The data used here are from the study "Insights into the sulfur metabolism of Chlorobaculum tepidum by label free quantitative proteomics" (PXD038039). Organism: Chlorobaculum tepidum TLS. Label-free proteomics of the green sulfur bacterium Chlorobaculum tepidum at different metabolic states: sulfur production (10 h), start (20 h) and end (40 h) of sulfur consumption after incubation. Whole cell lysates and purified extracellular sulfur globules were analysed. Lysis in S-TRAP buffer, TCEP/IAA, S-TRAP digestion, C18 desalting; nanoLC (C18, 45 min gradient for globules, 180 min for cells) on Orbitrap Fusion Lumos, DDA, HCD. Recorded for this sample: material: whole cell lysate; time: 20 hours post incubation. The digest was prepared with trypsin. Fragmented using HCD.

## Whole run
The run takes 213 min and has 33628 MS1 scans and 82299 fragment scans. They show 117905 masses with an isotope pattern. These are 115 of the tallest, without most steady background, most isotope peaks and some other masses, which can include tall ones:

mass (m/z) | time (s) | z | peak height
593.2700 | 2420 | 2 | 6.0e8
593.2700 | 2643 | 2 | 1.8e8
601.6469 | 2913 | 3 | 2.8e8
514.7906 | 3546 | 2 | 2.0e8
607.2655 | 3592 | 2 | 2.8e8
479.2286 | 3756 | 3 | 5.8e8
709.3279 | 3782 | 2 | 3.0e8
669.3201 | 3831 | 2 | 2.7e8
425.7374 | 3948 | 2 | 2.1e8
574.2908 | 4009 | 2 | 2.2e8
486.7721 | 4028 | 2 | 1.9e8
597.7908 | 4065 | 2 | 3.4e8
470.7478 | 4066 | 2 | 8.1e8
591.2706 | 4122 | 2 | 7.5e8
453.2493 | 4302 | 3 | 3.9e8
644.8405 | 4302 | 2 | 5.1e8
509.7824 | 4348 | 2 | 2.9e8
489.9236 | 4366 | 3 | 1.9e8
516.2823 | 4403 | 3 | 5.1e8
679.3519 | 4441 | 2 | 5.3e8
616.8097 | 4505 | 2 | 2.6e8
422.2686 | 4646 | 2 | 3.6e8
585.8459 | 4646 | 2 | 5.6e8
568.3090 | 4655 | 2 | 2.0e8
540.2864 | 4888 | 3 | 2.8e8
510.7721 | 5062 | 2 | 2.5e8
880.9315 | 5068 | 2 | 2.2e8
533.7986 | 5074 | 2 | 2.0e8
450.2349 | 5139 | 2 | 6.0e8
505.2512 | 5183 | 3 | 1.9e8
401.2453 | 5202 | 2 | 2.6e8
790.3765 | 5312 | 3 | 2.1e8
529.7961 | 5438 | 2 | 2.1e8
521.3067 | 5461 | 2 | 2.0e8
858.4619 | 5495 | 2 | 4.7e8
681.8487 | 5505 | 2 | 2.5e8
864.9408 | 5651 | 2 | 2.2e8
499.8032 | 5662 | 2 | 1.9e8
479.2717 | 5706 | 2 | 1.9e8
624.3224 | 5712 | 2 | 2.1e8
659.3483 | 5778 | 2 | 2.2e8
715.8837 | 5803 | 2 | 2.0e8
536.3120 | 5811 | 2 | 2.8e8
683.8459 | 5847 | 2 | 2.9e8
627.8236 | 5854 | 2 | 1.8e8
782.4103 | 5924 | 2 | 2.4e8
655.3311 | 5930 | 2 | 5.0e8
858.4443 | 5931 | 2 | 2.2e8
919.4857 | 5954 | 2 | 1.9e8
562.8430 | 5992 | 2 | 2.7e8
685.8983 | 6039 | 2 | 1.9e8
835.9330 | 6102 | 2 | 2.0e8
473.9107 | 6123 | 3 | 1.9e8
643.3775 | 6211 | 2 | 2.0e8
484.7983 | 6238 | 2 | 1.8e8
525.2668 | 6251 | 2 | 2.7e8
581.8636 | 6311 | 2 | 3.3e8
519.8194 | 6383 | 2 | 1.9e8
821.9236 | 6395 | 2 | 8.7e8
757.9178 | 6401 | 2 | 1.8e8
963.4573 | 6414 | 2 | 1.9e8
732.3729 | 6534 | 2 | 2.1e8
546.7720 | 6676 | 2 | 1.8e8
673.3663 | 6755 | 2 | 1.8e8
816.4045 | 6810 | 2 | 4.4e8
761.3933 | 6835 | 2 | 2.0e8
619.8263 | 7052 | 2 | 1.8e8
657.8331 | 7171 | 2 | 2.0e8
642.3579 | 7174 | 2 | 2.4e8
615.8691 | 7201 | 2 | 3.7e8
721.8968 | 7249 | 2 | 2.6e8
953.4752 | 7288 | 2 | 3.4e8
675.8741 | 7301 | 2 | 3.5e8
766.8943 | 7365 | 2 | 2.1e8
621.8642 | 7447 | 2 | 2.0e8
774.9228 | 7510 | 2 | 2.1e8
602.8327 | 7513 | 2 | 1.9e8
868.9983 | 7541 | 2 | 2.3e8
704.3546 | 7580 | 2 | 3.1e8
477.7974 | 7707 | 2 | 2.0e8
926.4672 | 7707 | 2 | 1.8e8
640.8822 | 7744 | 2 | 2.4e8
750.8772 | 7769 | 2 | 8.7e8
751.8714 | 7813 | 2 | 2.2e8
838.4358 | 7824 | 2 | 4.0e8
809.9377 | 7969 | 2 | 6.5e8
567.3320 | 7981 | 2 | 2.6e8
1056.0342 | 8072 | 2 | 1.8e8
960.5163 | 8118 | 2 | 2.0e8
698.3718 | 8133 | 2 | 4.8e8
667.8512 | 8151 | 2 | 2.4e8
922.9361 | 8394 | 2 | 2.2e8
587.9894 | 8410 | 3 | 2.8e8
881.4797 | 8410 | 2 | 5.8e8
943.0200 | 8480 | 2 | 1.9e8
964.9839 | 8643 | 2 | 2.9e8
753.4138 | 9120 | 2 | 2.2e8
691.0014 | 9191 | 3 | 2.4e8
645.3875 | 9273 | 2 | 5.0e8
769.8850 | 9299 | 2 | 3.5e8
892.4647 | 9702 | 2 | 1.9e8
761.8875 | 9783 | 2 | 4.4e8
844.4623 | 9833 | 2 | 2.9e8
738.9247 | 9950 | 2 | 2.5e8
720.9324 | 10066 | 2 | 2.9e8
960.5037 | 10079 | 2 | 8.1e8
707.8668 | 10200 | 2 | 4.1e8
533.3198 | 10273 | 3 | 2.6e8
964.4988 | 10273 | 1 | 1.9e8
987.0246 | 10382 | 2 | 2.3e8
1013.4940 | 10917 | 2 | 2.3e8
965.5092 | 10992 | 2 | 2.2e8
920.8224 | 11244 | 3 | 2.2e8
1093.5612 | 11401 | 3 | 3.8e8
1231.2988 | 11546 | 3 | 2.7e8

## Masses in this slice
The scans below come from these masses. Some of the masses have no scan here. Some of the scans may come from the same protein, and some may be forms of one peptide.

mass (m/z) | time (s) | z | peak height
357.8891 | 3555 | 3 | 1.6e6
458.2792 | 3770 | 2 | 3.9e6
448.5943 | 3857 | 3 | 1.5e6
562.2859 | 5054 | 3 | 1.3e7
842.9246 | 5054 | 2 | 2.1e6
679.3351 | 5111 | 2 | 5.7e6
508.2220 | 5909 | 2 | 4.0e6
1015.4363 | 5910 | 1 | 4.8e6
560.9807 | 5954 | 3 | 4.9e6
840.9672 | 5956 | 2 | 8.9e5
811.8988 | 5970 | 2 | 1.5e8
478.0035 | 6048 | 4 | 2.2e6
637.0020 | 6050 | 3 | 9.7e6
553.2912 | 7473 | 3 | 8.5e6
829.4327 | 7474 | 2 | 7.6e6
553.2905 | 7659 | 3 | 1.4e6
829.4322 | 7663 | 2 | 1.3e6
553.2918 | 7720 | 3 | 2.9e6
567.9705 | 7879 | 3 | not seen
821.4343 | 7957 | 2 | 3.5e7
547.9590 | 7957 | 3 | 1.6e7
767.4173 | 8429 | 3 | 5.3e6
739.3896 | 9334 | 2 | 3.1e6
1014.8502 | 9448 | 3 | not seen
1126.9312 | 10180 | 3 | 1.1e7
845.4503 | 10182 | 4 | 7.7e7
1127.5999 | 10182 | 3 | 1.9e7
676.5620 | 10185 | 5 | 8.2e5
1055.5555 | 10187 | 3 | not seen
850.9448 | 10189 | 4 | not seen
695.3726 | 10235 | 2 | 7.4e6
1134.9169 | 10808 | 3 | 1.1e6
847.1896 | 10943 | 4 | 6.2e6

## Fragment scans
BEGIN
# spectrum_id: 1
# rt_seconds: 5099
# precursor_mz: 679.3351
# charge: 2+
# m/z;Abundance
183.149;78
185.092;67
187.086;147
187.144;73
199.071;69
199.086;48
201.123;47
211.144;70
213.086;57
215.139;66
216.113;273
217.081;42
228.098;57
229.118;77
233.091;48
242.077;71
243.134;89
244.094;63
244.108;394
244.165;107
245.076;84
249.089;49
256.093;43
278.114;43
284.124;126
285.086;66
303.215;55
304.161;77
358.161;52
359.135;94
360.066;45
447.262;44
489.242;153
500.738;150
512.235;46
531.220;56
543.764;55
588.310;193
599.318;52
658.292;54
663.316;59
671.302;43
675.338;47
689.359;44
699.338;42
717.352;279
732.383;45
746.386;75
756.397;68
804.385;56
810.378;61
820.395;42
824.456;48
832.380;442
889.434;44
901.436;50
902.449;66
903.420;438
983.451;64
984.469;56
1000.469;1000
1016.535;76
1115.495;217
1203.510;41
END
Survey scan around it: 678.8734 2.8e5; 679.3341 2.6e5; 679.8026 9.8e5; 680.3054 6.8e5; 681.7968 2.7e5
Matches: unassigned

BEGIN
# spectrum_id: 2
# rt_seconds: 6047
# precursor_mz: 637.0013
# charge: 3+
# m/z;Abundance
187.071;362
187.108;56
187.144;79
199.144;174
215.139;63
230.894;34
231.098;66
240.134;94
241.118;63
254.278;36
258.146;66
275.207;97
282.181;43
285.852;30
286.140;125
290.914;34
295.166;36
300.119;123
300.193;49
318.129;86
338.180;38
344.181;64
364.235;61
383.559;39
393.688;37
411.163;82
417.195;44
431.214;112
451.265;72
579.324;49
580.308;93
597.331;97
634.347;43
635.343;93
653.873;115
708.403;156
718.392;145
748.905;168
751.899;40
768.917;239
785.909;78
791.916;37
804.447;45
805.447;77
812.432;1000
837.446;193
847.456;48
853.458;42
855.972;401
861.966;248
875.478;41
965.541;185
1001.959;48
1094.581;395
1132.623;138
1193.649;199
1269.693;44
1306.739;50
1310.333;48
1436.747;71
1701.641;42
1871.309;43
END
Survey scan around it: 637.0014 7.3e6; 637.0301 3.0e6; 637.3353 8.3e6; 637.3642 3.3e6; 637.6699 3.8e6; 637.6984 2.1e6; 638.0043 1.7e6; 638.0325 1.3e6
Matches:
  DAVSTELVEKEKEIYR - secure, 99%
Protein: Elongation factor Ts (tsf, Q8KBK7)
Peak labels:
187.071: b2
187.108: internal VS
231.098: internal TE
258.146: a3
286.140: b3
300.119: internal STE-H2O
318.129: internal STE
338.180: y2
344.181: internal TEL
417.195: internal VSTE
431.214: internal STEL
451.265: y3
580.308: y4
597.331: y9^2
653.873: y10^2
708.403: y5
718.392: y11^2
768.917: y12^2
812.432: y13^2
837.446: y6
853.458: y14-NH3^2
861.966: y14^2
965.541: y7
1094.581: y8
1193.649: y9
1306.739: y10

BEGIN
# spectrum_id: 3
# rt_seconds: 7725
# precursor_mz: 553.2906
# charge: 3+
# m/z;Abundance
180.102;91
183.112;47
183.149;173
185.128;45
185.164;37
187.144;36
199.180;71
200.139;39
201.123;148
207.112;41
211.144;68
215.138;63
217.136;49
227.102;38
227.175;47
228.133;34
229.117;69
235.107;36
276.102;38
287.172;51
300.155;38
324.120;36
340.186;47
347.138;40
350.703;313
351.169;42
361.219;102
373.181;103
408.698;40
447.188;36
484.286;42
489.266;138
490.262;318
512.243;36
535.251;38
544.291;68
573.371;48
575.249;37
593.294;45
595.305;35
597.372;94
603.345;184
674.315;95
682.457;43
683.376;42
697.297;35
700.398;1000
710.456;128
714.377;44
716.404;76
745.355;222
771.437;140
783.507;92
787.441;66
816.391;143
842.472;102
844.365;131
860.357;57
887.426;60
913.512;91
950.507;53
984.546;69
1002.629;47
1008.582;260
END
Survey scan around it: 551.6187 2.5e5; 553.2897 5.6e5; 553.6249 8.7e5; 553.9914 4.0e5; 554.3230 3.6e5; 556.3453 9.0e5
Matches:
  DLAM[+15.9949]QVAAAAPIEVSR - secure, 99%
Protein: Elongation factor Ts (tsf, Q8KBK7)
Peak labels:
183.149: internal PI-CO
185.128: internal LA
200.139: internal QV-CO
201.123: a2
211.144: internal PI
228.133: internal QV
229.117: b2
276.102: internal M[+15.9949]Q
300.155: b3
340.186: internal PIE
347.138: internal AM[+15.9949]Q
350.703: y6^2
361.219: y3
447.188: b4
490.262: y4
575.249: b5
603.345: y5
674.315: b6
683.376: y6-NH3
700.398: y6
745.355: b7
771.437: y7
816.391: b8
842.472: y8
887.426: b9
913.512: y9
984.546: y10
Further peaks fit a co-eluting peptide: RVEVLIYANDALKR [z=3] - b4 484.286, b5 597.372, b6 710.456, y6 716.404, y7 787.441, y8 950.507

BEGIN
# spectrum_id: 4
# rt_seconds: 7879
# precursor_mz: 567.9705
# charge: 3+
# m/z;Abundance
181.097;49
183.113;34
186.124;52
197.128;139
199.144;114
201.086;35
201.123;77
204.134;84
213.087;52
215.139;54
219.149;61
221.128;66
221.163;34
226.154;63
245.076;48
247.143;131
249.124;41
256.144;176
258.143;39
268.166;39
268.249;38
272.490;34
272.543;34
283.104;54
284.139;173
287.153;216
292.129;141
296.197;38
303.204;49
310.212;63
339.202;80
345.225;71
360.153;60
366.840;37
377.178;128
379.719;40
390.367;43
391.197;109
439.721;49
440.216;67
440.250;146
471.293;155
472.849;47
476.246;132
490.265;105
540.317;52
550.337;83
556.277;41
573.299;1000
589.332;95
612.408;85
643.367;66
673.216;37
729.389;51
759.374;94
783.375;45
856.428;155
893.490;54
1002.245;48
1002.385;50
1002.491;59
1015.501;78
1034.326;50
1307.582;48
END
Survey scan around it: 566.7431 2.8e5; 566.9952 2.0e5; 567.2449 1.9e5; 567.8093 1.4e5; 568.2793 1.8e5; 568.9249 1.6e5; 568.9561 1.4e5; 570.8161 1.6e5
Matches:
  VVYQVVSAPWPVSDR - secure, 99%
Protein: START domain-containing protein (CT1170, Q8KD84)
Peak labels:
199.144: b2
258.143: internal VSA
287.153: y5^2
360.153: y3-NH3
377.178: y3
391.197: internal VYQ
476.246: y4
490.265: b4
556.277: y5-NH3
573.299: y5
589.332: b5
759.374: y6
856.428: y7

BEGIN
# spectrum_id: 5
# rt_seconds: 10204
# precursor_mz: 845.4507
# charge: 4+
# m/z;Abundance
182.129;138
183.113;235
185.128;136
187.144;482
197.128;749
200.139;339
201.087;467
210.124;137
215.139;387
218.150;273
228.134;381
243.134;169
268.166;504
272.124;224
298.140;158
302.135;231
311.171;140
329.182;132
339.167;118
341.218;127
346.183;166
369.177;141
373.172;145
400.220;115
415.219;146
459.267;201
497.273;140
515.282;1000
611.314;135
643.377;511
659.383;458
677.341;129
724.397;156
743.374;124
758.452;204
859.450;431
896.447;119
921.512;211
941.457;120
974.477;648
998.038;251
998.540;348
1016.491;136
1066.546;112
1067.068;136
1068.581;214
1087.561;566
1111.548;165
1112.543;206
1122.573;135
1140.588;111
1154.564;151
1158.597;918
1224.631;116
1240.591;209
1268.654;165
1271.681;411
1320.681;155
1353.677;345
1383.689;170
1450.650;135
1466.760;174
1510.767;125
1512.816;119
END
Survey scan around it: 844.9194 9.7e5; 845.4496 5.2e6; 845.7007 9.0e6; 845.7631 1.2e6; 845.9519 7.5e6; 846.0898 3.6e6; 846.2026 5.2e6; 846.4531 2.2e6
Matches:
  LTAEAGVLESYIHPGSQLGALIAIDTDKPAEAK - probable, 90%
Protein: Elongation factor Ts (tsf, Q8KBK7)
Peak labels:
185.128: internal AL
187.144: a2
197.128: b2-H2O
200.139: y2-H2O
201.087: internal AE
215.139: b2
218.150: y2
228.134: internal AGV
243.134: internal LE
268.166: b3-H2O
272.124: internal AEA
298.140: internal PAE
302.135: internal TAE
329.182: y3-H2O
341.218: internal AGVL
369.177: internal PAEA
373.172: internal TAEA
400.220: y4-H2O
415.219: b4
497.273: y5-H2O
515.282: y5
643.377: y6
859.450: y8
974.477: y9
998.038: y20^2
998.540: y20^2+i
1087.561: y10
1140.588: y11-H2O
1158.597: y11
1271.681: y12
1512.816: y15

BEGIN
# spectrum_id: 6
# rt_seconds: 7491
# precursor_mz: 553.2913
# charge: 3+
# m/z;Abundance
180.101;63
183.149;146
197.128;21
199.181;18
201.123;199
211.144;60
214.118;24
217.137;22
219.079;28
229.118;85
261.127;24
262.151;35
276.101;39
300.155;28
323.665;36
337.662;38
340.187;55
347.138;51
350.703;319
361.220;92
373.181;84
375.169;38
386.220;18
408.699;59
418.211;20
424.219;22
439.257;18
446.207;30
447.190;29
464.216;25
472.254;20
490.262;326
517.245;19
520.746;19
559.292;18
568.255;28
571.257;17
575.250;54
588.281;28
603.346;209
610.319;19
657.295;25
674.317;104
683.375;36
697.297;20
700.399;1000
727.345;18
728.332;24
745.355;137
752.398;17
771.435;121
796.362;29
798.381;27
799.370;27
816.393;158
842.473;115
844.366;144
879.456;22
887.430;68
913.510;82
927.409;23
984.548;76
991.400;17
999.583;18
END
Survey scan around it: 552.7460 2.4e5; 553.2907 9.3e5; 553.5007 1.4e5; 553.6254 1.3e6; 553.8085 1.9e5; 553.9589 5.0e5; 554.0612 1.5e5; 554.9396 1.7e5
The same precursor as scan 3, but 4 min earlier. Shared peaks include scan 3's y4, y5, y6, y6^2, y7, y8, y9 and y10.
Matches:
  DLAM[+15.9949]QVAAAAPIEVSR - secure, 99%
Protein: Elongation factor Ts (tsf, Q8KBK7)
Peak labels:
183.149: internal PI-CO
201.123: a2
211.144: internal PI
214.118: internal AAA
219.079: internal AM[+15.9949]
229.118: b2
262.151: y2
276.101: internal M[+15.9949]Q
300.155: b3
340.187: internal PIE
347.138: internal AM[+15.9949]Q
350.703: y6^2
361.220: y3
375.169: internal M[+15.9949]QV
386.220: y7^2
439.257: internal PIEV
446.207: internal AM[+15.9949]QV
447.190: b4
472.254: y4-H2O
490.262: y4
575.250: b5
603.346: y5
610.319: b6-CH4SO
657.295: b6-NH3
674.317: b6
683.375: y6-NH3
700.399: y6
727.345: b7-H2O
728.332: b7-NH3
745.355: b7
752.398: b8-CH4SO
771.435: y7
798.381: b8-H2O
799.370: b8-NH3
816.393: b8
842.473: y8
887.430: b9
913.510: y9
984.548: y10

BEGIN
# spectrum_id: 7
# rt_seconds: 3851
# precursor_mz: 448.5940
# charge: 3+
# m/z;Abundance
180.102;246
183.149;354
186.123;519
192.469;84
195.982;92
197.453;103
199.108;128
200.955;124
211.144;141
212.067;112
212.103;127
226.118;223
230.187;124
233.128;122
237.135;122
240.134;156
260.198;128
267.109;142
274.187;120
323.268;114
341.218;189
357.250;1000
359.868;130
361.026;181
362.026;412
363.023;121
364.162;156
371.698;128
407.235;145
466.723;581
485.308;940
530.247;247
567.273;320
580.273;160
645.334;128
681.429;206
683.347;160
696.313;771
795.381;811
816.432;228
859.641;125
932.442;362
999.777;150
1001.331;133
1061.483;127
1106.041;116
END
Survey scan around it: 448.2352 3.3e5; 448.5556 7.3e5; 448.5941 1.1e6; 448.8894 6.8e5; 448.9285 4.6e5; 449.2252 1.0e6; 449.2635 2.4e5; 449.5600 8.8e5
Matches:
  EKYKNPVGAPLK - probable, 90%
Protein: START domain-containing protein (CT1170, Q8KD84)
Peak labels:
226.118: internal GAP
240.134: b2-H2O
260.198: y2
341.218: y7^2
357.250: y3
371.698: b6-H2O^2
485.308: y5
645.334: b5-H2O
681.429: y7
Further peaks fit a co-eluting peptide: GKPEHVENFMR [z=3] - b2 186.123, y4 567.273, y5 696.313, y6 795.381, y7 932.442, y8 1061.483

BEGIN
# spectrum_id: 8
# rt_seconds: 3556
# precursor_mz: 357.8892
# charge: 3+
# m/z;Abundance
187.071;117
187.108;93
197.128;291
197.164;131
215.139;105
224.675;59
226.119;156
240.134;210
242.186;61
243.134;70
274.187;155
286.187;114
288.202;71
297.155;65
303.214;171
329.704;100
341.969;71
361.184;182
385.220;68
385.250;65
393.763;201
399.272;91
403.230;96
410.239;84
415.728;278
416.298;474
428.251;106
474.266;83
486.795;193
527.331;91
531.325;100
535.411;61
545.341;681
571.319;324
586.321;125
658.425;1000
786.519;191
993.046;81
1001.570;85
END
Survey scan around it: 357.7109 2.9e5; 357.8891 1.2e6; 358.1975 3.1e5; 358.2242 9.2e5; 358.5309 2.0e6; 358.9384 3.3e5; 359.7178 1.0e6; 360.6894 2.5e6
Matches:
  VGEKLELKR - secure, 99%
Protein: Elongation factor Ts (tsf, Q8KBK7)
Peak labels:
187.071: internal GE
215.139: internal LE-CO
242.186: internal KL
243.134: internal LE
286.187: y2-NH3
303.214: y2
385.250: y6-NH3^2
393.763: y6^2
399.272: y3-NH3
416.298: y3
428.251: internal GEKL
486.795: y8^2
527.331: y4-H2O
545.341: y4
658.425: y5
786.519: y6

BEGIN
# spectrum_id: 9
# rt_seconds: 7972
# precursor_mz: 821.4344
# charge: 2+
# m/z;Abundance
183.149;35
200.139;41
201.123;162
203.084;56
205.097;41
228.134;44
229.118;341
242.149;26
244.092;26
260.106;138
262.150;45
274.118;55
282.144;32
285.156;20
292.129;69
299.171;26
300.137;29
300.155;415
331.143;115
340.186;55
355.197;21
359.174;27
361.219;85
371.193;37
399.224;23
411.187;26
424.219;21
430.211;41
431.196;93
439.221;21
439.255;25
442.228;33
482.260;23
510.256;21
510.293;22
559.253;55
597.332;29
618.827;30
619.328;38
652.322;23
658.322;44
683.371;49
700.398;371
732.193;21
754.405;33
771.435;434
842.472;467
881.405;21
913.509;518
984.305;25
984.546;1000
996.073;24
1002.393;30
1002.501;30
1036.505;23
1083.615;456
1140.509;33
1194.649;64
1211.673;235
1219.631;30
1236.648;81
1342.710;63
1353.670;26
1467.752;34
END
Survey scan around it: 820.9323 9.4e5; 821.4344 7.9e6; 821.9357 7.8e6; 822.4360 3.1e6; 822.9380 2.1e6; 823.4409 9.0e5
Compared with scan 3, this peptide measures about 16.00 Da lighter. Shared peaks include scan 3's b2, b3, y3, y6, y7, y8, y9 and y10. Shifted by that mass: that scan's b4 to 431.196, b5 to 559.253, b6 to 658.322.
Matches:
  DLAMQVAAAAPIEVSR - secure, 99%
Protein: Elongation factor Ts (tsf, Q8KBK7)
Peak labels:
200.139: internal QV-CO
201.123: a2
203.084: internal AM
228.134: internal QV
229.118: b2
242.149: internal VAA
260.106: internal MQ
262.150: y2
282.144: b3-H2O
285.156: internal AAAA
299.171: internal QVA
300.155: b3
331.143: internal AMQ
340.186: internal PIE
359.174: internal MQV
361.219: y3
430.211: internal AMQV
431.196: b4
439.255: internal PIEV
559.253: b5
597.332: y12-H2O^2
658.322: b6
683.371: y6-NH3
700.398: y6
754.405: y7-NH3
771.435: y7
842.472: y8
913.509: y9
984.546: y10
1083.615: y11
1194.649: y12-NH3
1211.673: y12
1342.710: y13
1467.752: b15

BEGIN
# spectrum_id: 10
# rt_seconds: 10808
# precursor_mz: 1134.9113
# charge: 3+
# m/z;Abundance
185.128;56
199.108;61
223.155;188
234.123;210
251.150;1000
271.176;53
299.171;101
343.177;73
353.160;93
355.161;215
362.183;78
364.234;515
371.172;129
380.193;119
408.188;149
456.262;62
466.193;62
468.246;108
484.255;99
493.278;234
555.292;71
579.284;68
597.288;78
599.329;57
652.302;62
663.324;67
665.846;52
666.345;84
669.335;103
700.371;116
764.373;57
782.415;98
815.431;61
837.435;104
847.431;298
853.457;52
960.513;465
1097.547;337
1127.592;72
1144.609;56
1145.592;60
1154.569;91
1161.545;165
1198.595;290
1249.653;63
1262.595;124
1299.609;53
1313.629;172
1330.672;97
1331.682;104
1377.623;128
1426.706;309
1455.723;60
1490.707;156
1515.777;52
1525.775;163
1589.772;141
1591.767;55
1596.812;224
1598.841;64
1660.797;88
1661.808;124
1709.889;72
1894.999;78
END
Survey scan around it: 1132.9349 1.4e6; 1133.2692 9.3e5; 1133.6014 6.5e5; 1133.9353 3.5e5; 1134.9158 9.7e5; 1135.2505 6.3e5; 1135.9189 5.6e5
Matches:
  LHIEPAGEIPSWLAN[+0.9840]IAVIDTPYHTLNNM[+15.9949]R - probable, 85%
Protein: START domain-containing protein (CT1170, Q8KD84)
Peak labels:
185.128: internal LA
199.108: internal TP
223.155: a2
251.150: b2
353.160: internal PSW-H2O
355.161: internal EPAG
362.183: internal HIE-H2O
364.234: b3
371.172: internal PSW
380.193: internal HIE
468.246: internal PAGEI
484.255: internal IPSW
493.278: b4
555.292: internal PSWLA
599.329: y5-CH4SO
663.324: y5
665.846: b12^2
666.345: b12^2+i
700.371: b7-H2O
764.373: y6
837.435: y7-CH4SO
847.431: b8
960.513: b9
1097.547: y9-CH4SO
1144.609: b11
1161.545: y9
1198.595: y10-CH4SO
1262.595: y10
1313.629: y11-CH4SO
1330.672: b12
1331.682: b12+i
1377.623: y11
1426.706: y12-CH4SO
1455.723: y26^2
1490.707: y12
1525.775: y13-CH4SO
1589.772: y13
1596.812: y14-CH4SO
1660.797: y14
1661.808: y14+i
1709.889: y15-CH4SO
1894.999: b18-H2O

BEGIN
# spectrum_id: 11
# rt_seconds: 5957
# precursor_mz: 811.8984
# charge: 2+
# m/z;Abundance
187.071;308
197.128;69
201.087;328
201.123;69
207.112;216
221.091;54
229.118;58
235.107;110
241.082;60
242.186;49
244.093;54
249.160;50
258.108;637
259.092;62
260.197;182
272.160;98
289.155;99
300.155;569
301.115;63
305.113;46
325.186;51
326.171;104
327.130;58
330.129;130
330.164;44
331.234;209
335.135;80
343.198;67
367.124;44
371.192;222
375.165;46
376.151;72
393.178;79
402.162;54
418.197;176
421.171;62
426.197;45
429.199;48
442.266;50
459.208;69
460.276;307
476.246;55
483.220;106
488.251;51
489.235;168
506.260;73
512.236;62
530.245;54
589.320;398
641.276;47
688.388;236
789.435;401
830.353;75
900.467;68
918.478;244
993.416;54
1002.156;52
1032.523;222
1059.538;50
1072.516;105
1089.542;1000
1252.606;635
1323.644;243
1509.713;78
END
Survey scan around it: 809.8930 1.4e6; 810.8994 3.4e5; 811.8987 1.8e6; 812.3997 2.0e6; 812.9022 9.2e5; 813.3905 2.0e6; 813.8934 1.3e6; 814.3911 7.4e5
Matches:
  LGEAYGNETVEEALK - secure, 99%
Protein: Elongation factor Ts (tsf, Q8KBK7)
Peak labels:
187.071: internal GE
201.087: internal EA
201.123: internal TV
207.112: internal AY-CO
221.091: internal YG
229.118: internal VE
235.107: internal AY
241.082: internal EE-H2O
242.186: y2-H2O
244.093: internal NE
258.108: internal GEA
259.092: internal EE
260.197: y2
272.160: a3
300.155: b3
301.115: internal GNE
330.129: internal EEA
330.164: internal ETV
331.234: y3
335.135: internal YGN
343.198: a4
371.192: b4
402.162: internal GNET
421.171: internal GEAY
429.199: internal VEEA
442.266: y4-H2O
459.208: internal ETVE
460.276: y4
589.320: y5
688.388: y6
789.435: y7
900.467: y8-H2O
918.478: y8
1032.523: y9
1072.516: y10-NH3
1089.542: y10
1252.606: y11
1323.644: y12
1509.713: y14

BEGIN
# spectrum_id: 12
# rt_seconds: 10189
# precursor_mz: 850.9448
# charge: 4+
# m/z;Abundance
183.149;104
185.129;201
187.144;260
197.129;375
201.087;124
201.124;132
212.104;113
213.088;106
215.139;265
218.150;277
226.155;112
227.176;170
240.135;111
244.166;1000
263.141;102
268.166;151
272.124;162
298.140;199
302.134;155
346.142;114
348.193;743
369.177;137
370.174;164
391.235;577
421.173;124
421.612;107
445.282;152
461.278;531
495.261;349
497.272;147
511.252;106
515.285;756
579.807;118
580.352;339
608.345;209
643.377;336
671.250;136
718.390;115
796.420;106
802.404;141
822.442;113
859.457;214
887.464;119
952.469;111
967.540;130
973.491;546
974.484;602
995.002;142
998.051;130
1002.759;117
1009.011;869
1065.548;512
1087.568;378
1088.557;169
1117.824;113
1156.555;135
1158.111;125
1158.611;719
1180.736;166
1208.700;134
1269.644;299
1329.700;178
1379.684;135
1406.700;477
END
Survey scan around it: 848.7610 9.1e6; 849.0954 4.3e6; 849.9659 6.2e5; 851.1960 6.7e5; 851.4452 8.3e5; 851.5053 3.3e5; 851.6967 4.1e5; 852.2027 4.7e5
Matches:
  LTAEAGVLESYIHPGSQLGALIAIDTDKPAEAK plus a sodium ion in place of a proton (+21.982 Da), site not determined - uncertain, 40%
Protein: Elongation factor Ts (tsf, Q8KBK7), if the peptide is right
Peak labels:
185.129: internal AL
187.144: a2
197.129: b2-H2O
201.087: internal AE
201.124: y2-NH3
215.139: b2
218.150: y2
226.155: internal KP
227.176: internal LI
268.166: b3-H2O
272.124: internal AEA
298.140: internal PAE
369.177: internal PAEA
370.174: internal PGSQ
497.272: y5-H2O
515.285: y5
579.807: y11^2
643.377: y6
859.457: y8
973.491: b19^2
974.484: y9
998.051: y20^2
1009.011: b20^2
1065.548: b21^2
1087.568: y10
1156.555: b11
1158.611: y11
1269.644: b12
1406.700: b13

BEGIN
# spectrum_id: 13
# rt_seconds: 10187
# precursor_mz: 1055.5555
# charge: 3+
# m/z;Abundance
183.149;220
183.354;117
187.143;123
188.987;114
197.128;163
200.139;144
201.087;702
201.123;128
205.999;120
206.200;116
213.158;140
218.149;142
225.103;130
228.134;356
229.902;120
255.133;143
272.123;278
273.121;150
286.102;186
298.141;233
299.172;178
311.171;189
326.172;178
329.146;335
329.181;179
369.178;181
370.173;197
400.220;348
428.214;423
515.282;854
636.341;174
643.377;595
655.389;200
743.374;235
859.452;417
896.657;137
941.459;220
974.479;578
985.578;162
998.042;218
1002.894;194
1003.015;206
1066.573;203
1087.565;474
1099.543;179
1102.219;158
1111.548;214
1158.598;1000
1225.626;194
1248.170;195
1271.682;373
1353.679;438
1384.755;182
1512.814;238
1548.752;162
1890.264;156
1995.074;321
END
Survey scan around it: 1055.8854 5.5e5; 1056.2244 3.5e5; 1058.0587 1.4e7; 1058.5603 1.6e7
Relative to scan 5, the neutral mass is about 214.13 Da lighter. Shared peaks include scan 5's y6, y8, y9, y10, y11, y12, y15 and y20^2. Shifted by that mass: that scan's b4 to 201.087 (b2 here).
Matches:
  AEAGVLESYIHPGSQLGALIAIDTDKPAEAK - secure, 99%
Protein: Elongation factor Ts (tsf, Q8KBK7)
Peak labels:
200.139: y2-H2O
201.087: b2
201.123: y2-NH3
213.158: internal VL
218.149: y2
228.134: internal AGV
272.123: b3
273.121: internal GSQ
298.141: internal PAE
299.172: internal QLG
329.146: b4
329.181: y3-H2O
369.178: internal PAEA
370.173: internal PGSQ
400.220: y4-H2O
428.214: b5
515.282: y5
636.341: y12^2
643.377: y6
859.452: y8
974.479: y9
998.042: y20^2
1066.573: y21^2
1087.565: y10
1158.598: y11
1248.170: y24^2
1271.682: y12
1384.755: y13
1512.814: y15
1995.074: y20

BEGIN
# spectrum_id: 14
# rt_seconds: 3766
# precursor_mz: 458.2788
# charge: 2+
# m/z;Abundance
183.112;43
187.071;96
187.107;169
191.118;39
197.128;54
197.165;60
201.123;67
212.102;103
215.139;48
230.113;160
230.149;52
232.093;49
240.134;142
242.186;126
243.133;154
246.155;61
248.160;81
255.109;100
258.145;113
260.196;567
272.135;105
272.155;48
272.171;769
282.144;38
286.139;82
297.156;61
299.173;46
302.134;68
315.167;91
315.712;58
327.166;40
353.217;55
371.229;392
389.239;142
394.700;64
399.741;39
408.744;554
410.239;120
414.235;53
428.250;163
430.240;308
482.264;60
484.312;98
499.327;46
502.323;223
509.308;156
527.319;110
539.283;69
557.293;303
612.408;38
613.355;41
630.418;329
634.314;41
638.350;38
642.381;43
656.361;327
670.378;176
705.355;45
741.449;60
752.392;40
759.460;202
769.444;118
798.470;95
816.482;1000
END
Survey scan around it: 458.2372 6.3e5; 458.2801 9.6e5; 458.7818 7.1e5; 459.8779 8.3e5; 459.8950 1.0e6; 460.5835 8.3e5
Relative to scan 8, this peptide measures about 156.10 Da lighter. Moved by the same mass, divided by the ion's charge: that scan's y3 to 260.196 (y2 here), y4 to 389.239 (y3 here), y5 to 502.323 (y4 here), y6 to 630.418 (y5 here), y6^2 to 315.712 (y5^2 here).
Matches:
  VGEKLELK - secure, 99%
Protein: Elongation factor Ts (tsf, Q8KBK7)
Peak labels:
187.071: internal GE
215.139: internal LE-CO
242.186: y2-H2O
243.133: internal LE
258.145: a3
260.196: y2
286.139: b3
297.156: internal GEK-H2O
315.167: internal GEK
315.712: y5^2
371.229: y3-H2O
389.239: y3
399.741: y7-H2O^2
408.744: y7^2
414.235: b4
428.250: internal GEKL
484.312: y4-H2O
499.327: a5
502.323: y4
509.308: b5-H2O
527.319: b5
612.408: y5-H2O
630.418: y5
638.350: b6-H2O
656.361: b6
741.449: y6-H2O
759.460: y6
769.444: b7
798.470: y7-H2O
816.482: y7

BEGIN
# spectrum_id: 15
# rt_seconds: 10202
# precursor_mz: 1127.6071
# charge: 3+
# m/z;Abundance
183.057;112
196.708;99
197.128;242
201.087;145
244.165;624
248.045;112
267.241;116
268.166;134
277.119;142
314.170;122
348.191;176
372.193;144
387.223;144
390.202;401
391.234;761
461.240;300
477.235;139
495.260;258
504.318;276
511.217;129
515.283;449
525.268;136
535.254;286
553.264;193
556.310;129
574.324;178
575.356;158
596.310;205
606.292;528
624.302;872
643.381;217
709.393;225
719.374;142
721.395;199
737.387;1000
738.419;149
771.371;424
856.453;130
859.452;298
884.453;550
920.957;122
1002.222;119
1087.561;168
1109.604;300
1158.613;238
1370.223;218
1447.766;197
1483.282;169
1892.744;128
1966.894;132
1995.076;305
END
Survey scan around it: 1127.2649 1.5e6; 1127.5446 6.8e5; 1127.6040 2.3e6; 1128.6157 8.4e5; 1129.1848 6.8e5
Matches:
  LTAEAGVLESYIHPGSQLGALIAIDTDKPAEAK via the M+2 peak - uncertain, 55%
Protein: Elongation factor Ts (tsf, Q8KBK7), if the peptide is right
Peak labels:
197.128: b2-H2O
268.166: b3-H2O
515.283: y5
525.268: b6-H2O
643.381: y6
859.452: y8
1087.561: y10
1995.076: y20

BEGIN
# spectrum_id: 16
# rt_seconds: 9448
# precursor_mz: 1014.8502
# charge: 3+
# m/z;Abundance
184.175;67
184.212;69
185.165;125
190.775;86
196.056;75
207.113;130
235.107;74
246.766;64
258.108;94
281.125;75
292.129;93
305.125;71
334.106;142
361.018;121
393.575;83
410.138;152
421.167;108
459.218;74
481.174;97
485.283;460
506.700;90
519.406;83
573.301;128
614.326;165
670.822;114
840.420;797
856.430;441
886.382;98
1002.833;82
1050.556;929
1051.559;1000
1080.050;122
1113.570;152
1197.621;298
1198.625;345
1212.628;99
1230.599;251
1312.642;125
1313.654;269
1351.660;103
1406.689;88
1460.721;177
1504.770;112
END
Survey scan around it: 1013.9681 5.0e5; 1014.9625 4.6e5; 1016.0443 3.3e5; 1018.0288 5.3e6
Matches:
  VLQELADDNEGRVVYQ[+0.9840]VVSAPWPVSDR - uncertain, 45%
  VLQELADDN[+0.9840]EGRVVYQVVSAPWPVSDR - outside chance, 35%
  VLQELADDNEGRVVYQVVSAPWPVSDR via the M+1 peak - outside chance, 5%
Protein: START domain-containing protein (CT1170, Q8KD84)
Peak labels for the first candidate:
185.165: a2
459.218: y4-NH3
573.301: y5
670.822: b12^2
856.430: y7
1080.050: y19^2
1113.570: y10
1212.628: y11
1230.599: y22^2
1351.660: y24^2
1406.689: y25-H2O^2
1504.770: y13

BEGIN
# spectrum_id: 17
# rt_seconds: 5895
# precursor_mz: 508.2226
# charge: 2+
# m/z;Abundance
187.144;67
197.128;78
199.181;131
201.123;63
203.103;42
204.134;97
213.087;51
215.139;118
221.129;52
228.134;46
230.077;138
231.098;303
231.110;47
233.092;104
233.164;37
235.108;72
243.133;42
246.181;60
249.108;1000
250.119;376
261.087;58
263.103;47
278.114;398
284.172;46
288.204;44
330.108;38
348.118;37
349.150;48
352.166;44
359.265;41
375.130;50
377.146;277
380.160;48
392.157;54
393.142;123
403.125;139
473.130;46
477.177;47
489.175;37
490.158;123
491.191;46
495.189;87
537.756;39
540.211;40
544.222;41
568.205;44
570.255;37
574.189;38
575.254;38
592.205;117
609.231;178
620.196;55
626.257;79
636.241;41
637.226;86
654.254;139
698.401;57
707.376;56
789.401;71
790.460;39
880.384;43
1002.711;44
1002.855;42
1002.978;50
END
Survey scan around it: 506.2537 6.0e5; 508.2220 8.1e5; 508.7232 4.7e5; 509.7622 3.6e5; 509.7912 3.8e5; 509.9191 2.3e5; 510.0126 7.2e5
Matches:
  NYNDFITE - probable, 95%
Protein: START domain-containing protein (CT1170, Q8KD84)
Peak labels:
187.144: internal IT-CO
197.128: internal IT-H2O
215.139: internal IT
230.077: internal ND
231.098: y2-H2O
235.108: internal DF-CO
249.108: y2
250.119: a2
261.087: b2-NH3
263.103: internal DF
278.114: b2
375.130: b3-NH3
377.146: internal NDF
392.157: b3
393.142: internal YND
489.175: b4-H2O
490.158: b4-NH3
540.211: internal YNDF
626.257: a5
636.241: b5-H2O
637.226: b5-NH3
654.254: b5

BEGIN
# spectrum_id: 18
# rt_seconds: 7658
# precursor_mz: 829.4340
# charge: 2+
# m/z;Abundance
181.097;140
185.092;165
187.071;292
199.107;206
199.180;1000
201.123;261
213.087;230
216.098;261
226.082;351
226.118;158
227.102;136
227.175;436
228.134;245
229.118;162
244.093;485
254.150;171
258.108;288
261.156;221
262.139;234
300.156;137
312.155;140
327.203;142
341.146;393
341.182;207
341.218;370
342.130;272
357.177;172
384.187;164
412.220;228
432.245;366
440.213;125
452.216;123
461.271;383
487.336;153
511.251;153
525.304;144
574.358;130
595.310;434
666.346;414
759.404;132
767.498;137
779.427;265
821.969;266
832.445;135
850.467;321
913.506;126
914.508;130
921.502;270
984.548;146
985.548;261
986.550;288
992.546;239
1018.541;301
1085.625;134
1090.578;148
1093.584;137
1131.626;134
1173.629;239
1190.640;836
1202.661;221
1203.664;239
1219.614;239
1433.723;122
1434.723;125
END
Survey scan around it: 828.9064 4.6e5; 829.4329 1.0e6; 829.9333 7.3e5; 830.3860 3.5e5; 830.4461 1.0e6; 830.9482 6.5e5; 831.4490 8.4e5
Same neutral mass as scan 6, in a different charge state, but 3 min later. The peaks in common include that scan's b2, b3, y9 and y10.
Matches:
  DLAM[+15.9949]QVAAAAPIEVSR - probable, 90%
Protein: Elongation factor Ts (tsf, Q8KBK7)
Peak labels:
201.123: a2
229.118: b2
300.156: b3
511.251: b5-CH4SO
913.506: y9
914.508: y9+i
984.548: y10

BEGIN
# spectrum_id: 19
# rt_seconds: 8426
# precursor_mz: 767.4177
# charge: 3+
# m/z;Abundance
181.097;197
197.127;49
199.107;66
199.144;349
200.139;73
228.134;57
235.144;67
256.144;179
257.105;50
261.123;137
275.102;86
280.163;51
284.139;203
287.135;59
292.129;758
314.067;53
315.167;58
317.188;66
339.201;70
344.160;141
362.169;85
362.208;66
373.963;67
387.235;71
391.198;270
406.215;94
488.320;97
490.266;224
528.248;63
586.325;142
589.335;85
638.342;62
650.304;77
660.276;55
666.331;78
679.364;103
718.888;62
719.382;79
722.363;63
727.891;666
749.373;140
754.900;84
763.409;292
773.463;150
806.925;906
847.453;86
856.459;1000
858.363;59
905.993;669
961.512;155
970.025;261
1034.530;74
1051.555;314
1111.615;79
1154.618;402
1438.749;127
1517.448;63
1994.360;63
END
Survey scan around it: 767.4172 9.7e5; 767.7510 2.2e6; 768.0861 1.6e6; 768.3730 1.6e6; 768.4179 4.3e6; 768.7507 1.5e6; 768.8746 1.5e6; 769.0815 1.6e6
Relative to scan 4, this peptide measures about 598.34 Da heavier. Recurring here: that scan's b2, b4 and b5. Shifted by that mass, divided by the ion's charge: that scan's y5^2 to 586.325 (y10^2 here).
Matches:
  VVYQVVSAPWPVSDREIISR - secure, 99%
Protein: START domain-containing protein (CT1170, Q8KD84)
Peak labels:
197.127: internal PV
199.144: b2
200.139: internal QV-CO
228.134: internal QV
256.144: internal PW-CO
284.139: internal PW
292.129: internal YQ
362.208: b3
387.235: y6^2
391.198: internal VYQ
488.320: y4
490.266: b4
586.325: y10^2
589.335: b5
679.364: y11^2
718.888: y12-H2O^2
719.382: y12-NH3^2
727.891: y12^2
754.900: y13-NH3^2
763.409: y13^2
773.463: y6
806.925: y14^2
847.453: y15-H2O^2
856.459: y15^2
905.993: y16^2
961.512: y17-NH3^2
970.025: y17^2
1051.555: y18^2
1154.618: y10-NH3

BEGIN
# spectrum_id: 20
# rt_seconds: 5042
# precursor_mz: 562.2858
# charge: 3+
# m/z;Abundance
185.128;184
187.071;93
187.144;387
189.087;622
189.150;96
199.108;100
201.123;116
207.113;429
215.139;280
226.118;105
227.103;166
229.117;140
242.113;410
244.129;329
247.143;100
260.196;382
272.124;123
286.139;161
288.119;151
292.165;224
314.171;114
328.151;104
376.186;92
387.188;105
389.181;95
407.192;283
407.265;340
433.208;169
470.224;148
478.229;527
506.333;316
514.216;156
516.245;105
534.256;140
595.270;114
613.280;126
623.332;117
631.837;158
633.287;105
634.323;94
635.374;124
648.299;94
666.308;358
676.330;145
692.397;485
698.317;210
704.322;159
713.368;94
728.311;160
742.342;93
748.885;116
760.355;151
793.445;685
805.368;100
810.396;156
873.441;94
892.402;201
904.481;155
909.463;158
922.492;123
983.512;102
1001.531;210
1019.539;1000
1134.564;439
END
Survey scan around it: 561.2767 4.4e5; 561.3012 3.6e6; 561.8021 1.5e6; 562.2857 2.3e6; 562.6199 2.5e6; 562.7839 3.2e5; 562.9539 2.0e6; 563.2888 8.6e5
Matches:
  STAYKDPETGEVFIK - secure, 99%
Protein: START domain-containing protein (CT1170, Q8KD84)
Peak labels:
187.071: internal GE
189.087: b2
199.108: internal PE-CO
201.123: internal EV-CO
227.103: internal PE
229.117: internal EV
242.113: b3-H2O
244.129: internal KD
247.143: internal VF
260.196: y2
286.139: internal GEV
288.119: internal ETG
292.165: internal YK
328.151: internal PET
376.186: internal EVF
387.188: internal TGEV
407.192: internal YKD
407.265: y3
433.208: internal GEVF
470.224: internal KDPE
478.229: internal AYKD
506.333: y4
514.216: internal PETGE
534.256: b5-NH3
613.280: internal PETGEV
631.837: y11^2
635.374: y5
648.299: b6-H2O
666.308: b6
692.397: y6
704.322: b13-H2O^2
713.368: y12^2
748.885: y13^2
793.445: y7
892.402: b8
904.481: y8-H2O
922.492: y8
1001.531: y9-H2O
1019.539: y9
1134.564: y10

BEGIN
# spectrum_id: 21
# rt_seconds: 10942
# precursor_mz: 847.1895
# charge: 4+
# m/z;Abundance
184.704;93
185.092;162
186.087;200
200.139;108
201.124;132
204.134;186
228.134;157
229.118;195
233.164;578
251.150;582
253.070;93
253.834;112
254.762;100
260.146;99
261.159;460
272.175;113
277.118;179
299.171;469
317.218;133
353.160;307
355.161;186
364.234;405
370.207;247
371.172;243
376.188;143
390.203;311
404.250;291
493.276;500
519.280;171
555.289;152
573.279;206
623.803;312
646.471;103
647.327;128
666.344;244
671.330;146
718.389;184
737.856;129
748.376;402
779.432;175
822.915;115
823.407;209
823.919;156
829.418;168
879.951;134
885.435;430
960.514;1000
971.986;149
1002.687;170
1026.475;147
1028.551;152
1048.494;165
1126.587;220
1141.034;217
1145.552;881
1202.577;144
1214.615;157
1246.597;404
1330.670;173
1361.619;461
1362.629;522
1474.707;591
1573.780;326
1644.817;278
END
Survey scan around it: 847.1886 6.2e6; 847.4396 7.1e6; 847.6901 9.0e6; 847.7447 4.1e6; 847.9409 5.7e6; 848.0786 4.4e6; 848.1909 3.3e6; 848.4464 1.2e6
Relative to scan 10, the neutral mass is about 16.98 Da lighter. Shared peaks include that scan's b2, b3, b4, b9 and b12.
Matches:
  LHIEPAGEIPSWLANIAVIDTPYHTLNNMR - secure, 99%
Protein: START domain-containing protein (CT1170, Q8KD84)
Peak labels:
185.092: internal PS
186.087: internal AN
200.139: internal NI-CO
201.124: internal ID-CO
228.134: internal NI
229.118: internal ID
251.150: b2
299.171: internal LAN
353.160: internal PSW-H2O
355.161: internal EPAG
364.234: b3
370.207: internal ANIA
371.172: internal PSW
493.276: b4
555.289: internal PSWLA
573.279: y9^2
623.803: y10^2
647.327: y5
718.389: b7
737.856: y12^2
748.376: y6
822.915: y14^2
829.418: b8-H2O
885.435: y7
960.514: b9
971.986: y17^2
1048.494: y8
1126.587: b11-H2O
1145.552: y9
1246.597: y10
1330.670: b12
1361.619: y11
1362.629: y11+i
1474.707: y12
1573.780: y13
1644.817: y14
Further peaks fit a co-eluting peptide: IFEVM[+15.9949]VEGHWETVGMLFDSLGK [z=3] - y2 204.134, b2 261.159, y3 317.218, b3 390.203, y4 404.250, y5 519.280, y6 666.344, y7 779.432

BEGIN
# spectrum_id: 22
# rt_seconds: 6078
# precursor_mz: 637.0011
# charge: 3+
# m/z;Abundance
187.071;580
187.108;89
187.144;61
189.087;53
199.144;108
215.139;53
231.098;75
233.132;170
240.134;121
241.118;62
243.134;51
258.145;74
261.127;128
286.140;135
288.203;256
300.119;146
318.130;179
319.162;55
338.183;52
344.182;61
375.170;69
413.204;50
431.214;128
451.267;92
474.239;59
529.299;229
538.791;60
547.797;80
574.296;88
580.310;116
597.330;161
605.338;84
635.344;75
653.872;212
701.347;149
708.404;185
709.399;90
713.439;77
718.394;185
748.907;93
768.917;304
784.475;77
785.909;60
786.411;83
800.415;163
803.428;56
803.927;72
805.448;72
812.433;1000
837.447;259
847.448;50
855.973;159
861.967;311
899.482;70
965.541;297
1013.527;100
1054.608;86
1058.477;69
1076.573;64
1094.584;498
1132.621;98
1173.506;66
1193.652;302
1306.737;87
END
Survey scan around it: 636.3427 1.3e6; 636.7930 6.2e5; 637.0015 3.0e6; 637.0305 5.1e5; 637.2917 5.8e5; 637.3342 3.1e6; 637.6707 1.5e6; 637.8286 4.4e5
Same precursor as scan 2. Recurring here: scan 2's y9, y9^2, y10, y10^2, y11^2, y12^2, y13^2 and y14^2.
Matches:
  DAVSTELVEKEKEIYR - secure, 99%
Protein: Elongation factor Ts (tsf, Q8KBK7)
Peak labels:
187.071: b2
187.108: internal VS
189.087: internal ST
215.139: internal EL-CO
231.098: internal TE
243.134: internal EL
258.145: a3
286.140: b3
300.119: internal STE-H2O
318.130: internal STE
338.183: y2
344.182: internal TEL
431.214: internal STEL
451.267: y3
538.791: y8-H2O^2
547.797: y8^2
580.310: y4
597.330: y9^2
653.872: y10^2
708.404: y5
718.394: y11^2
768.917: y12^2
786.411: b14^2
803.428: y13-H2O^2
803.927: y13-NH3^2
812.433: y13^2
837.447: y6
861.967: y14^2
965.541: y7
1076.573: y8-H2O
1094.584: y8
1193.652: y9
1306.737: y10
Further peaks fit a co-eluting peptide: M[+15.9949]LNVVGDPIDGK [z=2] - b2 261.127, y3 319.162, b3 375.170, b4 474.239, y5 529.299, y7 701.347, y8 800.415, y9 899.482, y10 1013.527

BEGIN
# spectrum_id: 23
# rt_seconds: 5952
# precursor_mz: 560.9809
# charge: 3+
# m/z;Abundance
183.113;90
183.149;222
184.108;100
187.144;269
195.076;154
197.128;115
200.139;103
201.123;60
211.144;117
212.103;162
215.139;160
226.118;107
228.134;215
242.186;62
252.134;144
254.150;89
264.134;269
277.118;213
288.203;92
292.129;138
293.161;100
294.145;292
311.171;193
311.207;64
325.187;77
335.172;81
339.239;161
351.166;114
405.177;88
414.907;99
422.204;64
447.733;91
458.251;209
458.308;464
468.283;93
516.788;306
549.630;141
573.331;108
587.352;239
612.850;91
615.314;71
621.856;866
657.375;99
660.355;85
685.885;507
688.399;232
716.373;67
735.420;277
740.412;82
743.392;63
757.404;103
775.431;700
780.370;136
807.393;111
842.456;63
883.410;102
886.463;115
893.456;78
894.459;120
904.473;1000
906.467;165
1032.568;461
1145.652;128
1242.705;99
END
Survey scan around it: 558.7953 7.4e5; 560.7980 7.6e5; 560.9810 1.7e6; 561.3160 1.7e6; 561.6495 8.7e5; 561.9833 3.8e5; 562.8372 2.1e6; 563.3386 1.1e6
Matches:
  NPVGAPLKESTEGIIR - secure, 99%
Protein: START domain-containing protein (CT1170, Q8KD84)
Peak labels:
183.149: internal PL-CO
184.108: a2
195.076: b2-NH3
197.128: internal PV
211.144: internal PL
212.103: b2
226.118: internal GAP
228.134: internal VGA
242.186: internal LK
254.150: internal PVG
288.203: y2
293.161: b3-H2O
294.145: b3-NH3
311.171: b3
325.187: internal PVGA
339.239: internal PLK
351.166: b4-NH3
422.204: b5-NH3
458.308: y4
468.283: internal PLKE
516.788: y9^2
573.331: y10^2
587.352: y5
612.850: y11-H2O^2
621.856: y11^2
657.375: y12^2
685.885: y13^2
688.399: y6
735.420: y14^2
775.431: y7
886.463: y8-H2O
904.473: y8
1032.568: y9
1145.652: y10
1242.705: y11

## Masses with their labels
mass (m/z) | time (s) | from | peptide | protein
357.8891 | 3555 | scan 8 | VGEKLELKR | tsf
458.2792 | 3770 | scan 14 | VGEKLELK | tsf
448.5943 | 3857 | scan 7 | EKYKNPVGAPLK | START domain-containing protein (Q8KD84)
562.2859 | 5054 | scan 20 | STAYKDPETGEVFIK | START domain-containing protein (Q8KD84)
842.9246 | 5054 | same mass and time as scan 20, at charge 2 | STAYKDPETGEVFIK | START domain-containing protein (Q8KD84)
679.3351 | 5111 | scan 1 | unassigned | -
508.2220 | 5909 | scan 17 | NYNDFITE | START domain-containing protein (Q8KD84)
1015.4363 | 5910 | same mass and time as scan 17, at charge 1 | NYNDFITE | START domain-containing protein (Q8KD84)
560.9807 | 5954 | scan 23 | NPVGAPLKESTEGIIR | START domain-containing protein (Q8KD84)
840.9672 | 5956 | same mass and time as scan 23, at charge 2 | NPVGAPLKESTEGIIR | START domain-containing protein (Q8KD84)
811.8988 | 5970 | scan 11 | LGEAYGNETVEEALK | tsf
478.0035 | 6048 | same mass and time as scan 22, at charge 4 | DAVSTELVEKEKEIYR | tsf
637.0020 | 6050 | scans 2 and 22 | DAVSTELVEKEKEIYR | tsf
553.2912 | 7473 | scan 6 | DLAM[+15.9949]QVAAAAPIEVSR | tsf
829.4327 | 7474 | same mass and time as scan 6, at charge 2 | DLAM[+15.9949]QVAAAAPIEVSR | tsf
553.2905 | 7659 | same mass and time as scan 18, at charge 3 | DLAM[+15.9949]QVAAAAPIEVSR | tsf
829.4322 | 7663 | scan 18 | DLAM[+15.9949]QVAAAAPIEVSR | tsf
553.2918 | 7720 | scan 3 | DLAM[+15.9949]QVAAAAPIEVSR | tsf
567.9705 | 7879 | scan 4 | VVYQVVSAPWPVSDR | START domain-containing protein (Q8KD84)
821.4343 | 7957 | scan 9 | DLAMQVAAAAPIEVSR | tsf
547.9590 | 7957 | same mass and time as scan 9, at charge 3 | DLAMQVAAAAPIEVSR | tsf
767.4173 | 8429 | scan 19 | VVYQVVSAPWPVSDREIISR | START domain-containing protein (Q8KD84)
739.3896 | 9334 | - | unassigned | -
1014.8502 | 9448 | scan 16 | VLQELADDNEGRVVYQ[+0.9840]VVSAPWPVSDR (uncertain) | START domain-containing protein (Q8KD84)
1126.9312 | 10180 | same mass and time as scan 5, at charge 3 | LTAEAGVLESYIHPGSQLGALIAIDTDKPAEAK | tsf
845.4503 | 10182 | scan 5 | LTAEAGVLESYIHPGSQLGALIAIDTDKPAEAK | tsf
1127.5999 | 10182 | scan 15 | LTAEAGVLESYIHPGSQLGALIAIDTDKPAEAK via the M+2 peak (uncertain) | tsf, if the peptide is right
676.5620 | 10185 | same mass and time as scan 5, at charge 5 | LTAEAGVLESYIHPGSQLGALIAIDTDKPAEAK | tsf
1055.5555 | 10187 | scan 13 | AEAGVLESYIHPGSQLGALIAIDTDKPAEAK | tsf
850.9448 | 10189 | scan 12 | LTAEAGVLESYIHPGSQLGALIAIDTDKPAEAK, carrying a sodium ion in place of a proton (+21.982 Da) at an undetermined site (only a guess) | tsf, if the peptide is right
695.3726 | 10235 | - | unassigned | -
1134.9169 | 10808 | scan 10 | LHIEPAGEIPSWLAN[+0.9840]IAVIDTPYHTLNNM[+15.9949]R | START domain-containing protein (Q8KD84)
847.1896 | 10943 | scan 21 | LHIEPAGEIPSWLANIAVIDTPYHTLNNMR | START domain-containing protein (Q8KD84)

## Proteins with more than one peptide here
- Scans 2, 3, 5, 6, 8, 9, 11, 13, 14, 18 and 22: 7 peptides of Elongation factor Ts (tsf, Q8KBK7). These scans cover residues 118-132, 138-146, 150-182 and 187-218 of its 288 residues. Scans 12 and 15 may belong here too.
- Scans 4, 7, 10, 16, 17, 19, 20, 21 and 23: 8 peptides of START domain-containing protein (CT1170, Q8KD84). These scans cover residues 71-117, 157-186 and 192-219 of its 219 residues.